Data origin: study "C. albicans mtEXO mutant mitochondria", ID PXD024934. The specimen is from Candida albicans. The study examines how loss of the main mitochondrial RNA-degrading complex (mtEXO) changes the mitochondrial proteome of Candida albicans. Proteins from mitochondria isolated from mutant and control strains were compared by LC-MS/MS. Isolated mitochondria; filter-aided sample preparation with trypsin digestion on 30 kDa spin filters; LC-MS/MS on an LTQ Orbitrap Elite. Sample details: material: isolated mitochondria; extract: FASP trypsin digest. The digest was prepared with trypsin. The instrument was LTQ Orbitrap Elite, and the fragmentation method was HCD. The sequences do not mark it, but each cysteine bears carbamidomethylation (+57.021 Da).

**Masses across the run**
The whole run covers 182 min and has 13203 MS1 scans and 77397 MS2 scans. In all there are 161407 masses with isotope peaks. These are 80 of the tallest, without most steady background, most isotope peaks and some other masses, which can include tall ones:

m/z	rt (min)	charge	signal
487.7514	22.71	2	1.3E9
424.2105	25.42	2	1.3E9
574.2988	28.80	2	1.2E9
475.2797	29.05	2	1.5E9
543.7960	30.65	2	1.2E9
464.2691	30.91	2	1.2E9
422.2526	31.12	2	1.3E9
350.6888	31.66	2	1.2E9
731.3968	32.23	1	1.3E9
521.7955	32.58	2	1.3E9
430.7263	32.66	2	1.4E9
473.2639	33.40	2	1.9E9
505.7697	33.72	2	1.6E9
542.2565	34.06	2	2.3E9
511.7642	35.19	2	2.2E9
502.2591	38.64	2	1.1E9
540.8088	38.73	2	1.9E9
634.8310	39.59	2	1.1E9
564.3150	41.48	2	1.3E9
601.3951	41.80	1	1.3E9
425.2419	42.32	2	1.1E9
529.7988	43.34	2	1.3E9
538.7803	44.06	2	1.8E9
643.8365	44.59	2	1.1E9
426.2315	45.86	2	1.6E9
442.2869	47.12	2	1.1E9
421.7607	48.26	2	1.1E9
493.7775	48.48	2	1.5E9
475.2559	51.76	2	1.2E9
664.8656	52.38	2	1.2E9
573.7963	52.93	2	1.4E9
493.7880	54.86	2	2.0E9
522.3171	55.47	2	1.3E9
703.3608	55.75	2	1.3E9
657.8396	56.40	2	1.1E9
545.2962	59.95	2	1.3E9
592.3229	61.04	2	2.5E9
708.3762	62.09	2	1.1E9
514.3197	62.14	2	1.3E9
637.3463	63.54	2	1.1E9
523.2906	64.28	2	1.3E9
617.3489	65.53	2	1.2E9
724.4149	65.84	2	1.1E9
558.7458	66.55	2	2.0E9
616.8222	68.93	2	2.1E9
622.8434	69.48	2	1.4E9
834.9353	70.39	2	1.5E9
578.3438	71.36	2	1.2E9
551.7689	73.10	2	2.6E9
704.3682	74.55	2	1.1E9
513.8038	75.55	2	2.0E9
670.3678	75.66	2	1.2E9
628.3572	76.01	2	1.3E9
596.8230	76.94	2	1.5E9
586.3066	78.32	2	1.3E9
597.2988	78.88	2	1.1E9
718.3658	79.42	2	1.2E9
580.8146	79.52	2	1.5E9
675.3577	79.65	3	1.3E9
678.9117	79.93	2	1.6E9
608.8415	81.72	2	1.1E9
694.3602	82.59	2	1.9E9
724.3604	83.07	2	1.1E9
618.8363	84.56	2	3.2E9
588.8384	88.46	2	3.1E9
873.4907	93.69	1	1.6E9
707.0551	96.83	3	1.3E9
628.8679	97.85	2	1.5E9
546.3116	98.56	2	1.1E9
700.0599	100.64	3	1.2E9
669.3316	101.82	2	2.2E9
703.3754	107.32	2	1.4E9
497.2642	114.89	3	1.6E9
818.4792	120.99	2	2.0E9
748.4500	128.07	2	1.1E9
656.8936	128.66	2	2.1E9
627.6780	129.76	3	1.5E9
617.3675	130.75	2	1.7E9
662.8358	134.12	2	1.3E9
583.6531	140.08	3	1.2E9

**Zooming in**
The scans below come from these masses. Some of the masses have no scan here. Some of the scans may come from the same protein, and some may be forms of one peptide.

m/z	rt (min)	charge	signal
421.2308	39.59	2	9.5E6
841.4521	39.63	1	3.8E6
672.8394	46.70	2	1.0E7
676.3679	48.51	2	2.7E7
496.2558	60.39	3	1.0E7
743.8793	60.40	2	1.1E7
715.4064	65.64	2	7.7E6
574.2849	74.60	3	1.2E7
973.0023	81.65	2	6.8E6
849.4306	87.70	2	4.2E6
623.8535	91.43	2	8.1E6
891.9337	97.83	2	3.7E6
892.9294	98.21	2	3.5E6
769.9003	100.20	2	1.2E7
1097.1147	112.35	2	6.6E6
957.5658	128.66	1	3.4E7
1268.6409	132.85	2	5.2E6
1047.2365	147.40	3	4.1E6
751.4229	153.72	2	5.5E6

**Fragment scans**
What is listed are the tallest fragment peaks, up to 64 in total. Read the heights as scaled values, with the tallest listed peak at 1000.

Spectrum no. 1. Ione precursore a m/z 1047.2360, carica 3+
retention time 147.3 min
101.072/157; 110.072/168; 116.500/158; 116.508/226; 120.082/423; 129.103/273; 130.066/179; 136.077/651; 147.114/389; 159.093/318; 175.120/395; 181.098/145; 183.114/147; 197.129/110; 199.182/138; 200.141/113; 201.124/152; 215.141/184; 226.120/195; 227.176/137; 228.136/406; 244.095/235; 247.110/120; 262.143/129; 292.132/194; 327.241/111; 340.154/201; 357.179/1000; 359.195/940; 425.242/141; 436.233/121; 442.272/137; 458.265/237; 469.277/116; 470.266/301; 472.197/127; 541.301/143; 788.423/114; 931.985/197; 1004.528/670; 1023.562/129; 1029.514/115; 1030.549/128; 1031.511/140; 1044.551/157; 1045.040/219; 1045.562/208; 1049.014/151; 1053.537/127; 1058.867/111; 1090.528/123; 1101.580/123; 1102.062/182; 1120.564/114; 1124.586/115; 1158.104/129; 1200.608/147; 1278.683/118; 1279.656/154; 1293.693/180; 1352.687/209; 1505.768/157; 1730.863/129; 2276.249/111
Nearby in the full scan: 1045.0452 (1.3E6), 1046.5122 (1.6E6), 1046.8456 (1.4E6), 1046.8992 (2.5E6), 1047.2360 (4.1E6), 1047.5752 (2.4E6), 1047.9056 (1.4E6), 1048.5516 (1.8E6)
Marked peaks: 101.07 imm. Q, 110.07 imm. H, 129.10 y1-H2O, 147.11 y1, 200.14 a2, 228.14 b2, 262.14 y2, 340.15 b3-NH3, 357.18 b3, 359.20 y3, 425.24 LVPD internal, 442.27 a4, 458.27 y4, 470.27 b4, 931.99 y18++, 1004.53 b19-H2O++, 1044.55 y20++, 1101.58 y21++, 1158.10 y22++, 1278.68 y25++
What it could be:
1. LNEILAGLINPQPQSHQDGSLGLATLVPDK selected as M+1 - 0.90
From: Vacuolar protein sorting-associated protein 45 (CAALFM_C603300CA, A0A1D8PQ45)

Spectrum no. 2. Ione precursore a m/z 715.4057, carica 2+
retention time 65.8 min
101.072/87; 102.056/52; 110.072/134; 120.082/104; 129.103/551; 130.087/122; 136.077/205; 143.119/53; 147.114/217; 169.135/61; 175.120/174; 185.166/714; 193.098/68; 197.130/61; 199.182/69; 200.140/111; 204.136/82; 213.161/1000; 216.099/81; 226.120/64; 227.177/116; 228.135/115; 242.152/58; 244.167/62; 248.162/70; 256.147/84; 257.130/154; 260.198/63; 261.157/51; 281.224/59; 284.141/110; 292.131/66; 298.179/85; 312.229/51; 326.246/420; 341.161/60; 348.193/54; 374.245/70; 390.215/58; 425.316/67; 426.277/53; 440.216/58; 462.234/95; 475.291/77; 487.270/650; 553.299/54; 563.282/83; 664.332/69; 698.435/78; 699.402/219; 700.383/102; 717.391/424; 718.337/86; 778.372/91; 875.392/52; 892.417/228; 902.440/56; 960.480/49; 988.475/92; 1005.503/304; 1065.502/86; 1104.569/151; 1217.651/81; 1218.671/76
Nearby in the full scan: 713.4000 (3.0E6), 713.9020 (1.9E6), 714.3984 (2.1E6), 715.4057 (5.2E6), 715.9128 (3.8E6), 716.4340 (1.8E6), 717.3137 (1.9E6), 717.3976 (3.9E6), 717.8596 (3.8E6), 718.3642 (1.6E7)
Marked peaks: 129.10 y1-H2O, 130.09 y1-NH3, 147.11 y1, 185.17 a2, 199.18 LL-CO internal, 200.14 LN-CO internal, 213.16 b2, 216.10 NT internal, 227.18 LL internal, 228.14 LN internal, 261.16 y2, 326.25 b3, 348.19 y3, 425.32 b4, 462.23 y4, 563.28 y5, 664.33 y6, 778.37 y7, 875.39 y8-NH3, 892.42 y8, 988.48 y9-NH3, 1005.50 y9, 1104.57 y10, 1217.65 y11
What it could be:
1. VLLVLNNTTNSNK - 0.99
From: Vacuolar protein sorting-associated protein 45 (CAALFM_C603300CA, A0A1D8PQ45)

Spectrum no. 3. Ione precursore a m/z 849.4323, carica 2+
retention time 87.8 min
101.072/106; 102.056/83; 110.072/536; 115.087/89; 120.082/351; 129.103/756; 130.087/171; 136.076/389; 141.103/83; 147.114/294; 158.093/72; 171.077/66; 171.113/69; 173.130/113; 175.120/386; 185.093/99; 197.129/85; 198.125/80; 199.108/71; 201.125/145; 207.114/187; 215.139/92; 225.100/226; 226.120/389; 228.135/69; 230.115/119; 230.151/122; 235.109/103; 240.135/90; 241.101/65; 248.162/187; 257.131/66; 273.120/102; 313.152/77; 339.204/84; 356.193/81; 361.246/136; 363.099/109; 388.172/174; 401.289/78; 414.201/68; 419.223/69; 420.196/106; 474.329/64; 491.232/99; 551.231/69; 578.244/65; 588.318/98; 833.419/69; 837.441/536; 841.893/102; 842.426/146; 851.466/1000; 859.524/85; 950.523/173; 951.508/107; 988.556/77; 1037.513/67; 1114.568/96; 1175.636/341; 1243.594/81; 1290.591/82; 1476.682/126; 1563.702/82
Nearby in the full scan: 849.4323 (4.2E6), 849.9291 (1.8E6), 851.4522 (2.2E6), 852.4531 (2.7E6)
Marked peaks: 102.06 imm. E, 129.10 y1-H2O, 130.09 y1-NH3, 136.08 imm. Y, 147.11 y1, 207.11 a2, 230.15 y2-H2O, 235.11 b2, 248.16 y2, 361.25 y3, 474.33 y4, 859.52 y8
What it could be:
1. AYSCDLESNAIIITK - 0.99
From: CDP-diacylglycerol--glycerol-3-phosphate 3-phosphatidyltransferase (PEL1, A0A1D8PQL5)

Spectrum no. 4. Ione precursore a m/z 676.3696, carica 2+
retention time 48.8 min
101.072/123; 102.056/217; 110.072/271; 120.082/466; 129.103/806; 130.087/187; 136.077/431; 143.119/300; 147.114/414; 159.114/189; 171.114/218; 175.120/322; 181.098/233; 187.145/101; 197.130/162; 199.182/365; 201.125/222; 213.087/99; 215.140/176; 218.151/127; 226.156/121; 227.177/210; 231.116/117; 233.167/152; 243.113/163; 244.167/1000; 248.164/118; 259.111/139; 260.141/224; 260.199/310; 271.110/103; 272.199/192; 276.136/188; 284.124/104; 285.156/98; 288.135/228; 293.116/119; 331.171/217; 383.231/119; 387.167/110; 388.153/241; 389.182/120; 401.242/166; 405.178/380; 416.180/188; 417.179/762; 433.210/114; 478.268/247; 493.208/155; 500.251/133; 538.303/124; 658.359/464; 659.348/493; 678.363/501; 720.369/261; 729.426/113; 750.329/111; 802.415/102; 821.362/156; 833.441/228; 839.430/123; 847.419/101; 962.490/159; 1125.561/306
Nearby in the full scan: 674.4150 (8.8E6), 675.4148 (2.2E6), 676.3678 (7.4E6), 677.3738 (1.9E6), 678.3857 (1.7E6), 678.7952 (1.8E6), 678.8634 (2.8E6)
Marked peaks: 102.06 imm. E, 136.08 imm. Y, 175.12 y1, 199.18 a2, 227.18 b2, 720.37 y6, 962.49 y8, 1125.56 y9
What it could be:
1. LIYELSESNKR - 0.75
From: Vacuolar protein sorting-associated protein 45 (CAALFM_C603300CA, A0A1D8PQ45), if the peptide is right

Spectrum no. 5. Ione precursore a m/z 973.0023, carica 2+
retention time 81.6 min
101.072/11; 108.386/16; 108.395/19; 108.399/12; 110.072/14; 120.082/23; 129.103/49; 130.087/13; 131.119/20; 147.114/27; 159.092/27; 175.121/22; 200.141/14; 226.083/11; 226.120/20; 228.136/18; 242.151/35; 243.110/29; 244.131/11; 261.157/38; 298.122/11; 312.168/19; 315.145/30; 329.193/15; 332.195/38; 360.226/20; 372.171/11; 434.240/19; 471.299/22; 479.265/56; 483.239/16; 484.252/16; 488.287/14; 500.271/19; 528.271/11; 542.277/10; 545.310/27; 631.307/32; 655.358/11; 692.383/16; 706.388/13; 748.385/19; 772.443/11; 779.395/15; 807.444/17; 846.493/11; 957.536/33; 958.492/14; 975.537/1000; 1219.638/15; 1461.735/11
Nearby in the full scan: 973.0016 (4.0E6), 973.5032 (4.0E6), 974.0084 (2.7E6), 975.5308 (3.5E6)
Marked peaks: 101.07 imm. Q, 120.08 imm. F, 129.10 y1-H2O, 130.09 y1-NH3, 147.11 y1, 242.15 b2, 244.13 y2-NH3, 261.16 y2, 332.20 y3, 479.27 y4, 484.25 b4, 706.39 y6, 807.44 y7, 1219.64 y11, 1461.74 y13
What it could be:
1. LQNQNQNQGLTNIFANK - 0.99
From: Vacuolar protein sorting-associated protein 45 (CAALFM_C603300CA, A0A1D8PQ45)

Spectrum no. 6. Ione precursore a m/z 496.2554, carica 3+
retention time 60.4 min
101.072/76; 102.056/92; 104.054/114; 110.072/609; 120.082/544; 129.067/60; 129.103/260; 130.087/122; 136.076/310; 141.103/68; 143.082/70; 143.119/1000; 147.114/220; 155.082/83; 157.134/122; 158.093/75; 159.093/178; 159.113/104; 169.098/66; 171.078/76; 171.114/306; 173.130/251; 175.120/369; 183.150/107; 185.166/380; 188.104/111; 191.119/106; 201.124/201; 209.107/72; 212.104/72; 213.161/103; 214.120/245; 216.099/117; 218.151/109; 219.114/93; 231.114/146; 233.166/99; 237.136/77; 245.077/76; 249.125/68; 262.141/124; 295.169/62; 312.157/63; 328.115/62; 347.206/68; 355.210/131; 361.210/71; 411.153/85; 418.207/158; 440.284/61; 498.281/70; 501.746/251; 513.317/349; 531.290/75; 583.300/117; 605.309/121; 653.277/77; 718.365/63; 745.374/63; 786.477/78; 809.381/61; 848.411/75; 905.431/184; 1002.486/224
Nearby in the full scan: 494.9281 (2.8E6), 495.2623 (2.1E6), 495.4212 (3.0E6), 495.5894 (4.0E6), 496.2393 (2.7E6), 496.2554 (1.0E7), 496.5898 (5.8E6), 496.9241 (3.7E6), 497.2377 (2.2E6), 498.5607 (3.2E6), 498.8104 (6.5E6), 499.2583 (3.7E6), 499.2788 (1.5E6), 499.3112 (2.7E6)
Marked peaks: 110.07 imm. H, 129.10 y1-H2O, 130.09 y1-NH3, 136.08 imm. Y, 143.12 a2, 147.11 y1, 155.08 PG internal, 159.09 imm. W, 171.11 b2, 185.17 IV-CO internal, 188.10 NT-CO internal, 201.12 y2-NH3, 209.11 HA internal, 212.10 PGG internal, 213.16 IV internal, 214.12 VN internal, 216.10 NT internal, 218.15 y2, 355.21 y3, 501.75 y9++, 605.31 y5, 848.41 y7, 905.43 y8, 1002.49 y9
What it could be:
1. GIVNTPGGWSYHAK - 0.99
From: CDP-diacylglycerol--glycerol-3-phosphate 3-phosphatidyltransferase (PEL1, A0A1D8PQL5)

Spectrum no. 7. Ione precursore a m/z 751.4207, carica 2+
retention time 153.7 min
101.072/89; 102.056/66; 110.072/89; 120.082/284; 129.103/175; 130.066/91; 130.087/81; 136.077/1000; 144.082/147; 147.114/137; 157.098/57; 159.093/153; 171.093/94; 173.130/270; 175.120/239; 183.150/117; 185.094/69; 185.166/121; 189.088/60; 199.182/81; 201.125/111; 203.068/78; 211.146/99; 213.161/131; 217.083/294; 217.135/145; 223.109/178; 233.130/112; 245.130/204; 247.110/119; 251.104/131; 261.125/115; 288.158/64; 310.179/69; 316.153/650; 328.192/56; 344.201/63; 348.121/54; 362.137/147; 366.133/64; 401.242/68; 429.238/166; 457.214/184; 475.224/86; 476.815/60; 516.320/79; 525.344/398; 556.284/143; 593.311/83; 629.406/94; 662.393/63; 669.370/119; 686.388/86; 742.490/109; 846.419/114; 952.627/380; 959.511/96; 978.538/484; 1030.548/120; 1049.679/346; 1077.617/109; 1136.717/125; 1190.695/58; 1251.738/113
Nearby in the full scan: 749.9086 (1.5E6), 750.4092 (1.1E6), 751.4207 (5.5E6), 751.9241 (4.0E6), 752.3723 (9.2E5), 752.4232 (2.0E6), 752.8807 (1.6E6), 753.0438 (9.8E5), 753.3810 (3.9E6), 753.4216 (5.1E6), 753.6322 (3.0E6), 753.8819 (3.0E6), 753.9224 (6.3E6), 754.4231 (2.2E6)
Marked peaks: 136.08 imm. Y, 175.12 y1, 223.11 a2, 251.10 b2, 348.12 b3-H2O, 366.13 b3, 476.82 y8++, 516.32 y4, 525.34 y9++, 629.41 y5, 742.49 y6, 952.63 y8, 1049.68 y9, 1136.72 y10, 1251.74 y11
What it could be:
1. YSDSPPLLLLLDR - 0.99
From: Vacuolar protein sorting-associated protein 45 (CAALFM_C603300CA, A0A1D8PQ45)

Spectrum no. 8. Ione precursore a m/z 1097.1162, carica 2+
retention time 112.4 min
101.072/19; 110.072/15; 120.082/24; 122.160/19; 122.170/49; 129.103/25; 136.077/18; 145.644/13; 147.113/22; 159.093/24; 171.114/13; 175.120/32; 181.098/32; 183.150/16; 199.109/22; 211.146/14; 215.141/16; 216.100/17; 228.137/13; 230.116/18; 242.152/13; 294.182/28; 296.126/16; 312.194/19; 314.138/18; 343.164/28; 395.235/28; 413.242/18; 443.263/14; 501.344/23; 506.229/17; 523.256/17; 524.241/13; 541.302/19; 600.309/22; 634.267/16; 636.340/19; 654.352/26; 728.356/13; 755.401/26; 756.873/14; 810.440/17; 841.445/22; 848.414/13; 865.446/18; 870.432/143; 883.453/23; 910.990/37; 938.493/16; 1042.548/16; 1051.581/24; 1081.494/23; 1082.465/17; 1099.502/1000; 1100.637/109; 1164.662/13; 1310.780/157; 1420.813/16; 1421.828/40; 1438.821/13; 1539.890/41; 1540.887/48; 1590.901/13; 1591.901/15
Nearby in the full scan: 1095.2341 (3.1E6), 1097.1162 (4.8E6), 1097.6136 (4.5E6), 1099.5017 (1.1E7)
Marked peaks: 101.07 imm. Q, 129.10 y1-H2O, 147.11 y1, 228.14 b2, 294.18 PTL-H2O internal, 296.13 DPT-H2O internal, 312.19 PTL internal, 314.14 DPT internal, 343.16 b3, 395.24 PLPS internal, 413.24 PTLT internal, 501.34 y4, 523.26 b5-H2O, 524.24 b5-NH3, 541.30 PTLTQ internal, 636.34 b6-H2O, 654.35 b6, 755.40 b7, 865.45 b8-H2O, 883.45 b8, 1100.64 y10, 1310.78 y12, 1539.89 y14, 1540.89 y14 iso1
What it could be:
1. LNDPTLTQPLPSSSQIQLIK - 0.90
From: Vacuolar protein sorting-associated protein 45 (CAALFM_C603300CA, A0A1D8PQ45)

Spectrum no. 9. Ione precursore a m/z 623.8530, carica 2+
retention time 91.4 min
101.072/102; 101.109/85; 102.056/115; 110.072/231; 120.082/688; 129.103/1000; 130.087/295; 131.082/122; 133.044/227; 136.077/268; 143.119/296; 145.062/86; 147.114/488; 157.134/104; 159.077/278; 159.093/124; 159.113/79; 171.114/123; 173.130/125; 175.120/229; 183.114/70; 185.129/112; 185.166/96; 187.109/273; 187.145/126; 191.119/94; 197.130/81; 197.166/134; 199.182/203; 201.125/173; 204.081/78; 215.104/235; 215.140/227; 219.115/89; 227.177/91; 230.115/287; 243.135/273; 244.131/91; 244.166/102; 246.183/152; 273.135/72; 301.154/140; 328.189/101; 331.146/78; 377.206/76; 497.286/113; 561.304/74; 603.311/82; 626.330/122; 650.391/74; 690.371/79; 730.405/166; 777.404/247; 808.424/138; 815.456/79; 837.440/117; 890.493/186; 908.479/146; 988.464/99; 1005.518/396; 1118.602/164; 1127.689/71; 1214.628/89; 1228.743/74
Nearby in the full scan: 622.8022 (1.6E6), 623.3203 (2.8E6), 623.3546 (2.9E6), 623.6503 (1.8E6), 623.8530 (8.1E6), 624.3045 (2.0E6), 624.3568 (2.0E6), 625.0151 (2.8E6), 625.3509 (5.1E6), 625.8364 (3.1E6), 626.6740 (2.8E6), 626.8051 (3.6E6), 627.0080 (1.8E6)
Marked peaks: 101.11 a1, 120.08 imm. F, 175.12 y1, 777.40 y6, 890.49 y7, 1005.52 y8, 1118.60 y9
What it could be:
1. KIDLNNLFNR - 0.99
From: Vacuolar protein sorting-associated protein 45 (CAALFM_C603300CA, A0A1D8PQ45)

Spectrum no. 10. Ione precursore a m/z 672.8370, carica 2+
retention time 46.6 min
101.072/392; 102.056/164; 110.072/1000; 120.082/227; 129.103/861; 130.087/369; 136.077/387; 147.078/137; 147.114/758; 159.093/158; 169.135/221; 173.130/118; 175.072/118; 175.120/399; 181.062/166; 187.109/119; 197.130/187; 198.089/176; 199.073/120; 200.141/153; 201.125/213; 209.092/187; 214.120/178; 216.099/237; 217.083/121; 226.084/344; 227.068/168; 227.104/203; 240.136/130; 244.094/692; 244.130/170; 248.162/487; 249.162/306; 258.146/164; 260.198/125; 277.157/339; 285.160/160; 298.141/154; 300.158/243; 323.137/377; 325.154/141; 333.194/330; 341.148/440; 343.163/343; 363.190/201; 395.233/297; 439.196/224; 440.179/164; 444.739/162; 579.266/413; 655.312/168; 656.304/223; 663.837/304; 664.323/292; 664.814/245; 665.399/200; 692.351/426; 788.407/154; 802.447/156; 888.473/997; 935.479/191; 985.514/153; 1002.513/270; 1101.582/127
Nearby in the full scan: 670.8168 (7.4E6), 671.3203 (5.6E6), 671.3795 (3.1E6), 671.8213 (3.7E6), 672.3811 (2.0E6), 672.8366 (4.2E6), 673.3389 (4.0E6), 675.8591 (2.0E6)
Marked peaks: 101.07 a1, 102.06 imm. E, 129.10 y1-H2O, 130.09 y1-NH3, 147.11 y1, 169.14 PV-CO internal, 173.13 LS-CO internal, 197.13 PV internal, 199.07 SE-H2O internal, 201.13 LS internal, 214.12 VN internal, 216.10 a2, 217.08 SE internal, 226.08 b2-H2O, 227.07 b2-NH3, 244.09 b2, 258.15 y2-H2O, 325.15 b3-H2O, 343.16 b3, 363.19 y3, 439.20 b4-H2O, 440.18 b4-NH3, 444.74 y8++, 579.27 y5, 663.84 precursor-H2O++, 664.32 precursor-NH3++, 692.35 y6, 888.47 y8, 1002.51 y9, 1101.58 y10
What it could be:
1. QDVNPVLSESEK - 0.99
From: Vacuolar protein sorting-associated protein 45 (CAALFM_C603300CA, A0A1D8PQ45)

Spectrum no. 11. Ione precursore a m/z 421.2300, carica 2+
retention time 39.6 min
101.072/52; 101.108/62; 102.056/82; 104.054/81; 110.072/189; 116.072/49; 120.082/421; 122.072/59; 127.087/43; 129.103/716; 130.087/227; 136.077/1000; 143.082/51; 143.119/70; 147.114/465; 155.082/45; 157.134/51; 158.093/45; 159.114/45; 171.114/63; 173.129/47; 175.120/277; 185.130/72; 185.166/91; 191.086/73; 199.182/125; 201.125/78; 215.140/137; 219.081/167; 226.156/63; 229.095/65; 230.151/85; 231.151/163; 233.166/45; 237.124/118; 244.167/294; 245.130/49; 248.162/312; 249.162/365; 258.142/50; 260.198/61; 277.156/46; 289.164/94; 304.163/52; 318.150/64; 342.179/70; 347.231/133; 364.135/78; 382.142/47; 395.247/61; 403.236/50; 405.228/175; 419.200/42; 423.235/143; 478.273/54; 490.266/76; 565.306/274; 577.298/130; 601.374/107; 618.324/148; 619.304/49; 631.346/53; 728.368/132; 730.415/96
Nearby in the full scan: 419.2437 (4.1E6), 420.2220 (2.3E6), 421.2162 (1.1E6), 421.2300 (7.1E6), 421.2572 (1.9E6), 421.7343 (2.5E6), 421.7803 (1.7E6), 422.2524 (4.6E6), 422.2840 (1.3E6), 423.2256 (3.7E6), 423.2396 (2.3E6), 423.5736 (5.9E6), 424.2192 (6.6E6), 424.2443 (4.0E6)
Marked peaks: 101.11 imm. K, 104.05 imm. M, 129.10 y1-H2O, 130.09 y1-NH3, 136.08 imm. Y, 147.11 y1, 230.15 y2-H2O, 248.16 y2, 249.16 a2, 277.16 b2, 318.15 SMV internal, 347.23 y3, 364.14 YSM-H2O internal, 382.14 YSM internal, 419.20 SMVT internal, 478.27 y4, 565.31 y5, 728.37 y6
What it could be:
1. LYSMVTK - 0.95
From: Vacuolar protein sorting-associated protein 45 (CAALFM_C603300CA, A0A1D8PQ45)

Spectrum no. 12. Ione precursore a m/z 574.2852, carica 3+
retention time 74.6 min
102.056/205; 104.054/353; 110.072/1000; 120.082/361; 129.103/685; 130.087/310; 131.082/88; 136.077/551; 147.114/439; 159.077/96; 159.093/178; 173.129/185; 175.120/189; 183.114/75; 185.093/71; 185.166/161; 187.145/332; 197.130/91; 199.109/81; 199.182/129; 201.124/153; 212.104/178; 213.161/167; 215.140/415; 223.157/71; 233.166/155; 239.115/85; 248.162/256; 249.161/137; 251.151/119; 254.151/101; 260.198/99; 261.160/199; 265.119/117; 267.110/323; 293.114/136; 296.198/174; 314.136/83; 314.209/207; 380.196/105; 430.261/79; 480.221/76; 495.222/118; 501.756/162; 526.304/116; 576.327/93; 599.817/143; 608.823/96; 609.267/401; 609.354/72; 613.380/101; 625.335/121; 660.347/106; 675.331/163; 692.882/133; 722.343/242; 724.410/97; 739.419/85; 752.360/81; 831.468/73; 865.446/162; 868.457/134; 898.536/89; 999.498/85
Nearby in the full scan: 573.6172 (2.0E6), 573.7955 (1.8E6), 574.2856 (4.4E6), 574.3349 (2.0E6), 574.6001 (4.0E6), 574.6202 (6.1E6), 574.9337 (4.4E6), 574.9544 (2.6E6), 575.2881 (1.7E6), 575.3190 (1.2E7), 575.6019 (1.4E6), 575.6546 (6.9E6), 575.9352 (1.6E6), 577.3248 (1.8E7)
Marked peaks: 102.06 imm. E, 104.05 imm. M, 110.07 imm. H, 129.10 y1-H2O, 130.09 y1-NH3, 147.11 y1, 239.12 a2, 260.20 y2, 267.11 b2, 380.20 b3, 480.22 ENVH internal, 495.22 b4, 526.30 y4, 609.27 b5, 739.42 y6, 868.46 y7, 999.50 y8
What it could be:
1. HEIDNLMENVHELK - 0.99
From: CDP-diacylglycerol--glycerol-3-phosphate 3-phosphatidyltransferase (PEL1, A0A1D8PQL5)

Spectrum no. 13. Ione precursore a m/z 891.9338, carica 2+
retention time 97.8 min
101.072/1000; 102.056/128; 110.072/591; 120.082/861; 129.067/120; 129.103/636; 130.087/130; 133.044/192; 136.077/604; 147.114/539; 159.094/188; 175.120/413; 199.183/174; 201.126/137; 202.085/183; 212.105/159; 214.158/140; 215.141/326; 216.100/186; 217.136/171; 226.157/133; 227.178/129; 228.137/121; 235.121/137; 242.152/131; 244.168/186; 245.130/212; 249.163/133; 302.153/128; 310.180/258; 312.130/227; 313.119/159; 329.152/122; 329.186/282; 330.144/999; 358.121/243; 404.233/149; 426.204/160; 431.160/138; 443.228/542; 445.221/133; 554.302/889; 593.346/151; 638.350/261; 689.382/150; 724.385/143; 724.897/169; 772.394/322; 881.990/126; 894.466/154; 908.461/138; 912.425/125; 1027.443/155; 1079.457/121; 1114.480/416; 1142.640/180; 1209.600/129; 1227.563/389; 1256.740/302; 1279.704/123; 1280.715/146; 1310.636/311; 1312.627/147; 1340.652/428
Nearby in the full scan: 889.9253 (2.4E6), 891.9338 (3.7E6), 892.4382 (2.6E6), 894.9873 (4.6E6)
Marked peaks: 101.07 imm. Q, 102.06 imm. E, 120.08 imm. F, 129.10 y1-H2O, 130.09 y1-NH3, 136.08 imm. Y, 147.11 y1, 199.18 II-CO internal, 201.13 LS internal, 202.09 b2, 214.16 QI-CO internal, 216.10 SQ internal, 217.14 PF-CO internal, 227.18 II internal, 242.15 QI internal, 245.13 PF internal, 302.15 a3, 310.18 y2, 312.13 b3-H2O, 313.12 b3-NH3, 329.19 SQI internal, 330.14 b3, 426.20 b4-NH3, 443.23 b4, 554.30 y4, 912.43 y7, 1027.44 y8, 1114.48 y9, 1227.56 y10, 1340.65 y11
What it could be:
1. NSQIILSDENDPFYK - 0.99
From: Vacuolar protein sorting-associated protein 45 (CAALFM_C603300CA, A0A1D8PQ45)

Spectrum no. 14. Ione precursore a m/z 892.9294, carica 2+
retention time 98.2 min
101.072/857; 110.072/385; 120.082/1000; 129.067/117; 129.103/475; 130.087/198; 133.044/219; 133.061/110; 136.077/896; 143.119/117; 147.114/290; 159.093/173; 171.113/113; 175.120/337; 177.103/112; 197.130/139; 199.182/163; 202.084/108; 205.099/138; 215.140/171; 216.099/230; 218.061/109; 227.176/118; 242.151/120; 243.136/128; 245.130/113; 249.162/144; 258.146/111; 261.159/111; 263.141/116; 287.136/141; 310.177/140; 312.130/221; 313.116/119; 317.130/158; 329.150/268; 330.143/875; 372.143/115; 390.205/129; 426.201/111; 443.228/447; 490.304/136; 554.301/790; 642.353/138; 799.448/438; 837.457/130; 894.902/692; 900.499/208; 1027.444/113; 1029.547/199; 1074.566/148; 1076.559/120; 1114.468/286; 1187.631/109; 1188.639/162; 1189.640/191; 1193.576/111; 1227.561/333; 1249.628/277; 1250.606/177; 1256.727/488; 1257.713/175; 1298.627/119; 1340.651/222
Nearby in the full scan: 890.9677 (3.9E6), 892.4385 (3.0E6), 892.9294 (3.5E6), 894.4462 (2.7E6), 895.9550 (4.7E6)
Marked peaks: 101.07 imm. Q, 120.08 imm. F, 129.10 y1-H2O, 130.09 y1-NH3, 136.08 imm. Y, 147.11 y1, 202.08 b2, 310.18 y2, 312.13 b3-H2O, 313.12 b3-NH3, 330.14 b3, 426.20 b4-NH3, 443.23 b4, 554.30 y4, 1027.44 y8, 1114.47 y9, 1227.56 y10, 1340.65 y11
What it could be:
1. NSQIILSDENDPFYK selected as M+2 - 0.90
From: Vacuolar protein sorting-associated protein 45 (CAALFM_C603300CA, A0A1D8PQ45)

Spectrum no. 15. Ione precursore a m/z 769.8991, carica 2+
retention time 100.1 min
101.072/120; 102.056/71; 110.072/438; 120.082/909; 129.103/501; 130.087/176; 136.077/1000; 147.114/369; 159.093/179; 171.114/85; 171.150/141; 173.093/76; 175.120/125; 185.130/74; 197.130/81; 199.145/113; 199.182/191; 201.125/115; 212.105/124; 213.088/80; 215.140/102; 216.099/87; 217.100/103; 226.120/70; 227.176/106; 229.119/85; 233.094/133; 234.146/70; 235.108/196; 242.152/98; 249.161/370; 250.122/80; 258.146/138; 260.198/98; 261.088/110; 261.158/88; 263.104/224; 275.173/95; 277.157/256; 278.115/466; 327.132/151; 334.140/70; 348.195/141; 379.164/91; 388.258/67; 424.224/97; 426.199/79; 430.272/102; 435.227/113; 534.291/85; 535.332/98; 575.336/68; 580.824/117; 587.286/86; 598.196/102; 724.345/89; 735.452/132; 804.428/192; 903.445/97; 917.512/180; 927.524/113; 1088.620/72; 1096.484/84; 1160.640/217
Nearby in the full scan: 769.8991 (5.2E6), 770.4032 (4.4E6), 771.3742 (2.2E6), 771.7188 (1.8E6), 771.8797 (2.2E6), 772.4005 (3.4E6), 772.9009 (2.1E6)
Marked peaks: 101.07 imm. Q, 120.08 imm. F, 129.10 y1-H2O, 130.09 y1-NH3, 136.08 imm. Y, 147.11 y1, 250.12 a2, 258.15 y2-NH3, 261.09 b2-NH3, 275.17 y2, 278.12 b2, 327.13 PND internal, 379.16 b3, 388.26 y3, 426.20 PNDV internal, 535.33 y4, 580.82 y10++, 735.45 y6, 1160.64 y10
What it could be:
1. YNTPNDVSLFLQK - 0.99
From: Vacuolar protein sorting-associated protein 45 (CAALFM_C603300CA, A0A1D8PQ45)
Another precursor seems to contribute: IYATGIIGNVVNSSK (2+), giving 234.15 y2, 277.16 b2, 348.20 b3, 534.29 y5, 804.43 y8, 917.51 y9

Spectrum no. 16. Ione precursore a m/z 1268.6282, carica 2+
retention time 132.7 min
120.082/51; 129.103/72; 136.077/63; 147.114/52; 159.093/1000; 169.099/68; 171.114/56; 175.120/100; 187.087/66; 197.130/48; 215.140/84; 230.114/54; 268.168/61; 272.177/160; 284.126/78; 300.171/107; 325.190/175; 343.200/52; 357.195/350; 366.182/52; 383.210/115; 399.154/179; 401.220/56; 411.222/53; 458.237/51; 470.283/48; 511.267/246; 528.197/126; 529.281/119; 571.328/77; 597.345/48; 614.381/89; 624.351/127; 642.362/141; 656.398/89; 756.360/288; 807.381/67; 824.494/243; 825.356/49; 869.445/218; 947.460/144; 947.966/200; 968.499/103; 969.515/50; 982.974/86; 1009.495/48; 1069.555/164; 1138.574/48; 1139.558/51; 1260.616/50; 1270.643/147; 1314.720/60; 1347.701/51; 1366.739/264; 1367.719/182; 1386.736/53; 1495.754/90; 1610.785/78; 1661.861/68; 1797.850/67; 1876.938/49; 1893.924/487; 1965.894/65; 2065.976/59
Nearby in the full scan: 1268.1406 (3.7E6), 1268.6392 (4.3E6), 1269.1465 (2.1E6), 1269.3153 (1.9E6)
Marked peaks: 129.10 y1-H2O, 136.08 imm. Y, 147.11 y1, 159.09 imm. W, 169.10 AP internal, 171.11 b2, 197.13 IT-H2O internal, 215.14 IT internal, 272.18 LW-CO internal, 284.13 PGE internal, 300.17 LW internal, 357.20 b3, 383.21 WIT-H2O internal, 399.15 PGED internal, 401.22 WIT internal, 411.22 y3, 470.28 b4, 528.20 PGEDE internal, 571.33 b5, 624.35 b6-H2O, 642.36 b6, 756.36 y7, 869.45 y8, 947.46 y18++, 947.97 y18++ iso1, 968.50 y9, 982.97 y19++, 1069.56 y10, 1366.74 y13, 1495.75 y14, 1610.79 y15, 1893.92 y18, 2065.98 y20
What it could be:
1. GLWITAPGEDEPSITVIGSSNYTK selected as M+1 - 0.90
From: CDP-diacylglycerol--glycerol-3-phosphate 3-phosphatidyltransferase (PEL1, A0A1D8PQL5)

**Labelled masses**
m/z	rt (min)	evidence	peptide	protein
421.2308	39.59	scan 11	LYSMVTK	Vacuolar protein sorting-associated protein 45 (A0A1D8PQ45)
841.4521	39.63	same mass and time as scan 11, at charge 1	LYSMVTK	Vacuolar protein sorting-associated protein 45 (A0A1D8PQ45)
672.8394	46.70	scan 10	QDVNPVLSESEK	Vacuolar protein sorting-associated protein 45 (A0A1D8PQ45)
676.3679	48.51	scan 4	LIYELSESNKR (uncertain)	Vacuolar protein sorting-associated protein 45 (A0A1D8PQ45), if the peptide is right
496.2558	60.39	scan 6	GIVNTPGGWSYHAK	PEL1
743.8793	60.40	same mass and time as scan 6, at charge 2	GIVNTPGGWSYHAK	PEL1
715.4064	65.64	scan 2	VLLVLNNTTNSNK	Vacuolar protein sorting-associated protein 45 (A0A1D8PQ45)
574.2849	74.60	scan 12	HEIDNLMENVHELK	PEL1
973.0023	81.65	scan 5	LQNQNQNQGLTNIFANK	Vacuolar protein sorting-associated protein 45 (A0A1D8PQ45)
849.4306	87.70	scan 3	AYSCDLESNAIIITK	PEL1
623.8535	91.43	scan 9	KIDLNNLFNR	Vacuolar protein sorting-associated protein 45 (A0A1D8PQ45)
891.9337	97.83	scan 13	NSQIILSDENDPFYK	Vacuolar protein sorting-associated protein 45 (A0A1D8PQ45)
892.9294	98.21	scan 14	NSQIILSDENDPFYK selected as M+2	Vacuolar protein sorting-associated protein 45 (A0A1D8PQ45)
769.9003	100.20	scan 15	YNTPNDVSLFLQK	Vacuolar protein sorting-associated protein 45 (A0A1D8PQ45)
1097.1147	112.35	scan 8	LNDPTLTQPLPSSSQIQLIK	Vacuolar protein sorting-associated protein 45 (A0A1D8PQ45)
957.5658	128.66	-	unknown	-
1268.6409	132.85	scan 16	GLWITAPGEDEPSITVIGSSNYTK selected as M+1	PEL1
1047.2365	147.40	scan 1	LNEILAGLINPQPQSHQDGSLGLATLVPDK selected as M+1	Vacuolar protein sorting-associated protein 45 (A0A1D8PQ45)
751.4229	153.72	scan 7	YSDSPPLLLLLDR	Vacuolar protein sorting-associated protein 45 (A0A1D8PQ45)

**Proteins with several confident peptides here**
- Scans 1, 2, 5, 7, 8, 9, 10, 11, 13, 14 and 15: 10 peptides of Vacuolar protein sorting-associated protein 45 (CAALFM_C603300CA, A0A1D8PQ45). These scans cover residues 170-181, 230-242, 289-303, 404-416, 434-466, 483-509, 528-557 and 619-625 of its 652 residues. Scan 4 may belong here too.
- Scans 3, 6, 12 and 16: 4 peptides of CDP-diacylglycerol--glycerol-3-phosphate 3-phosphatidyltransferase (PEL1, A0A1D8PQL5). These scans cover residues 376-413, 415-429 and 439-452 of its 501 residues.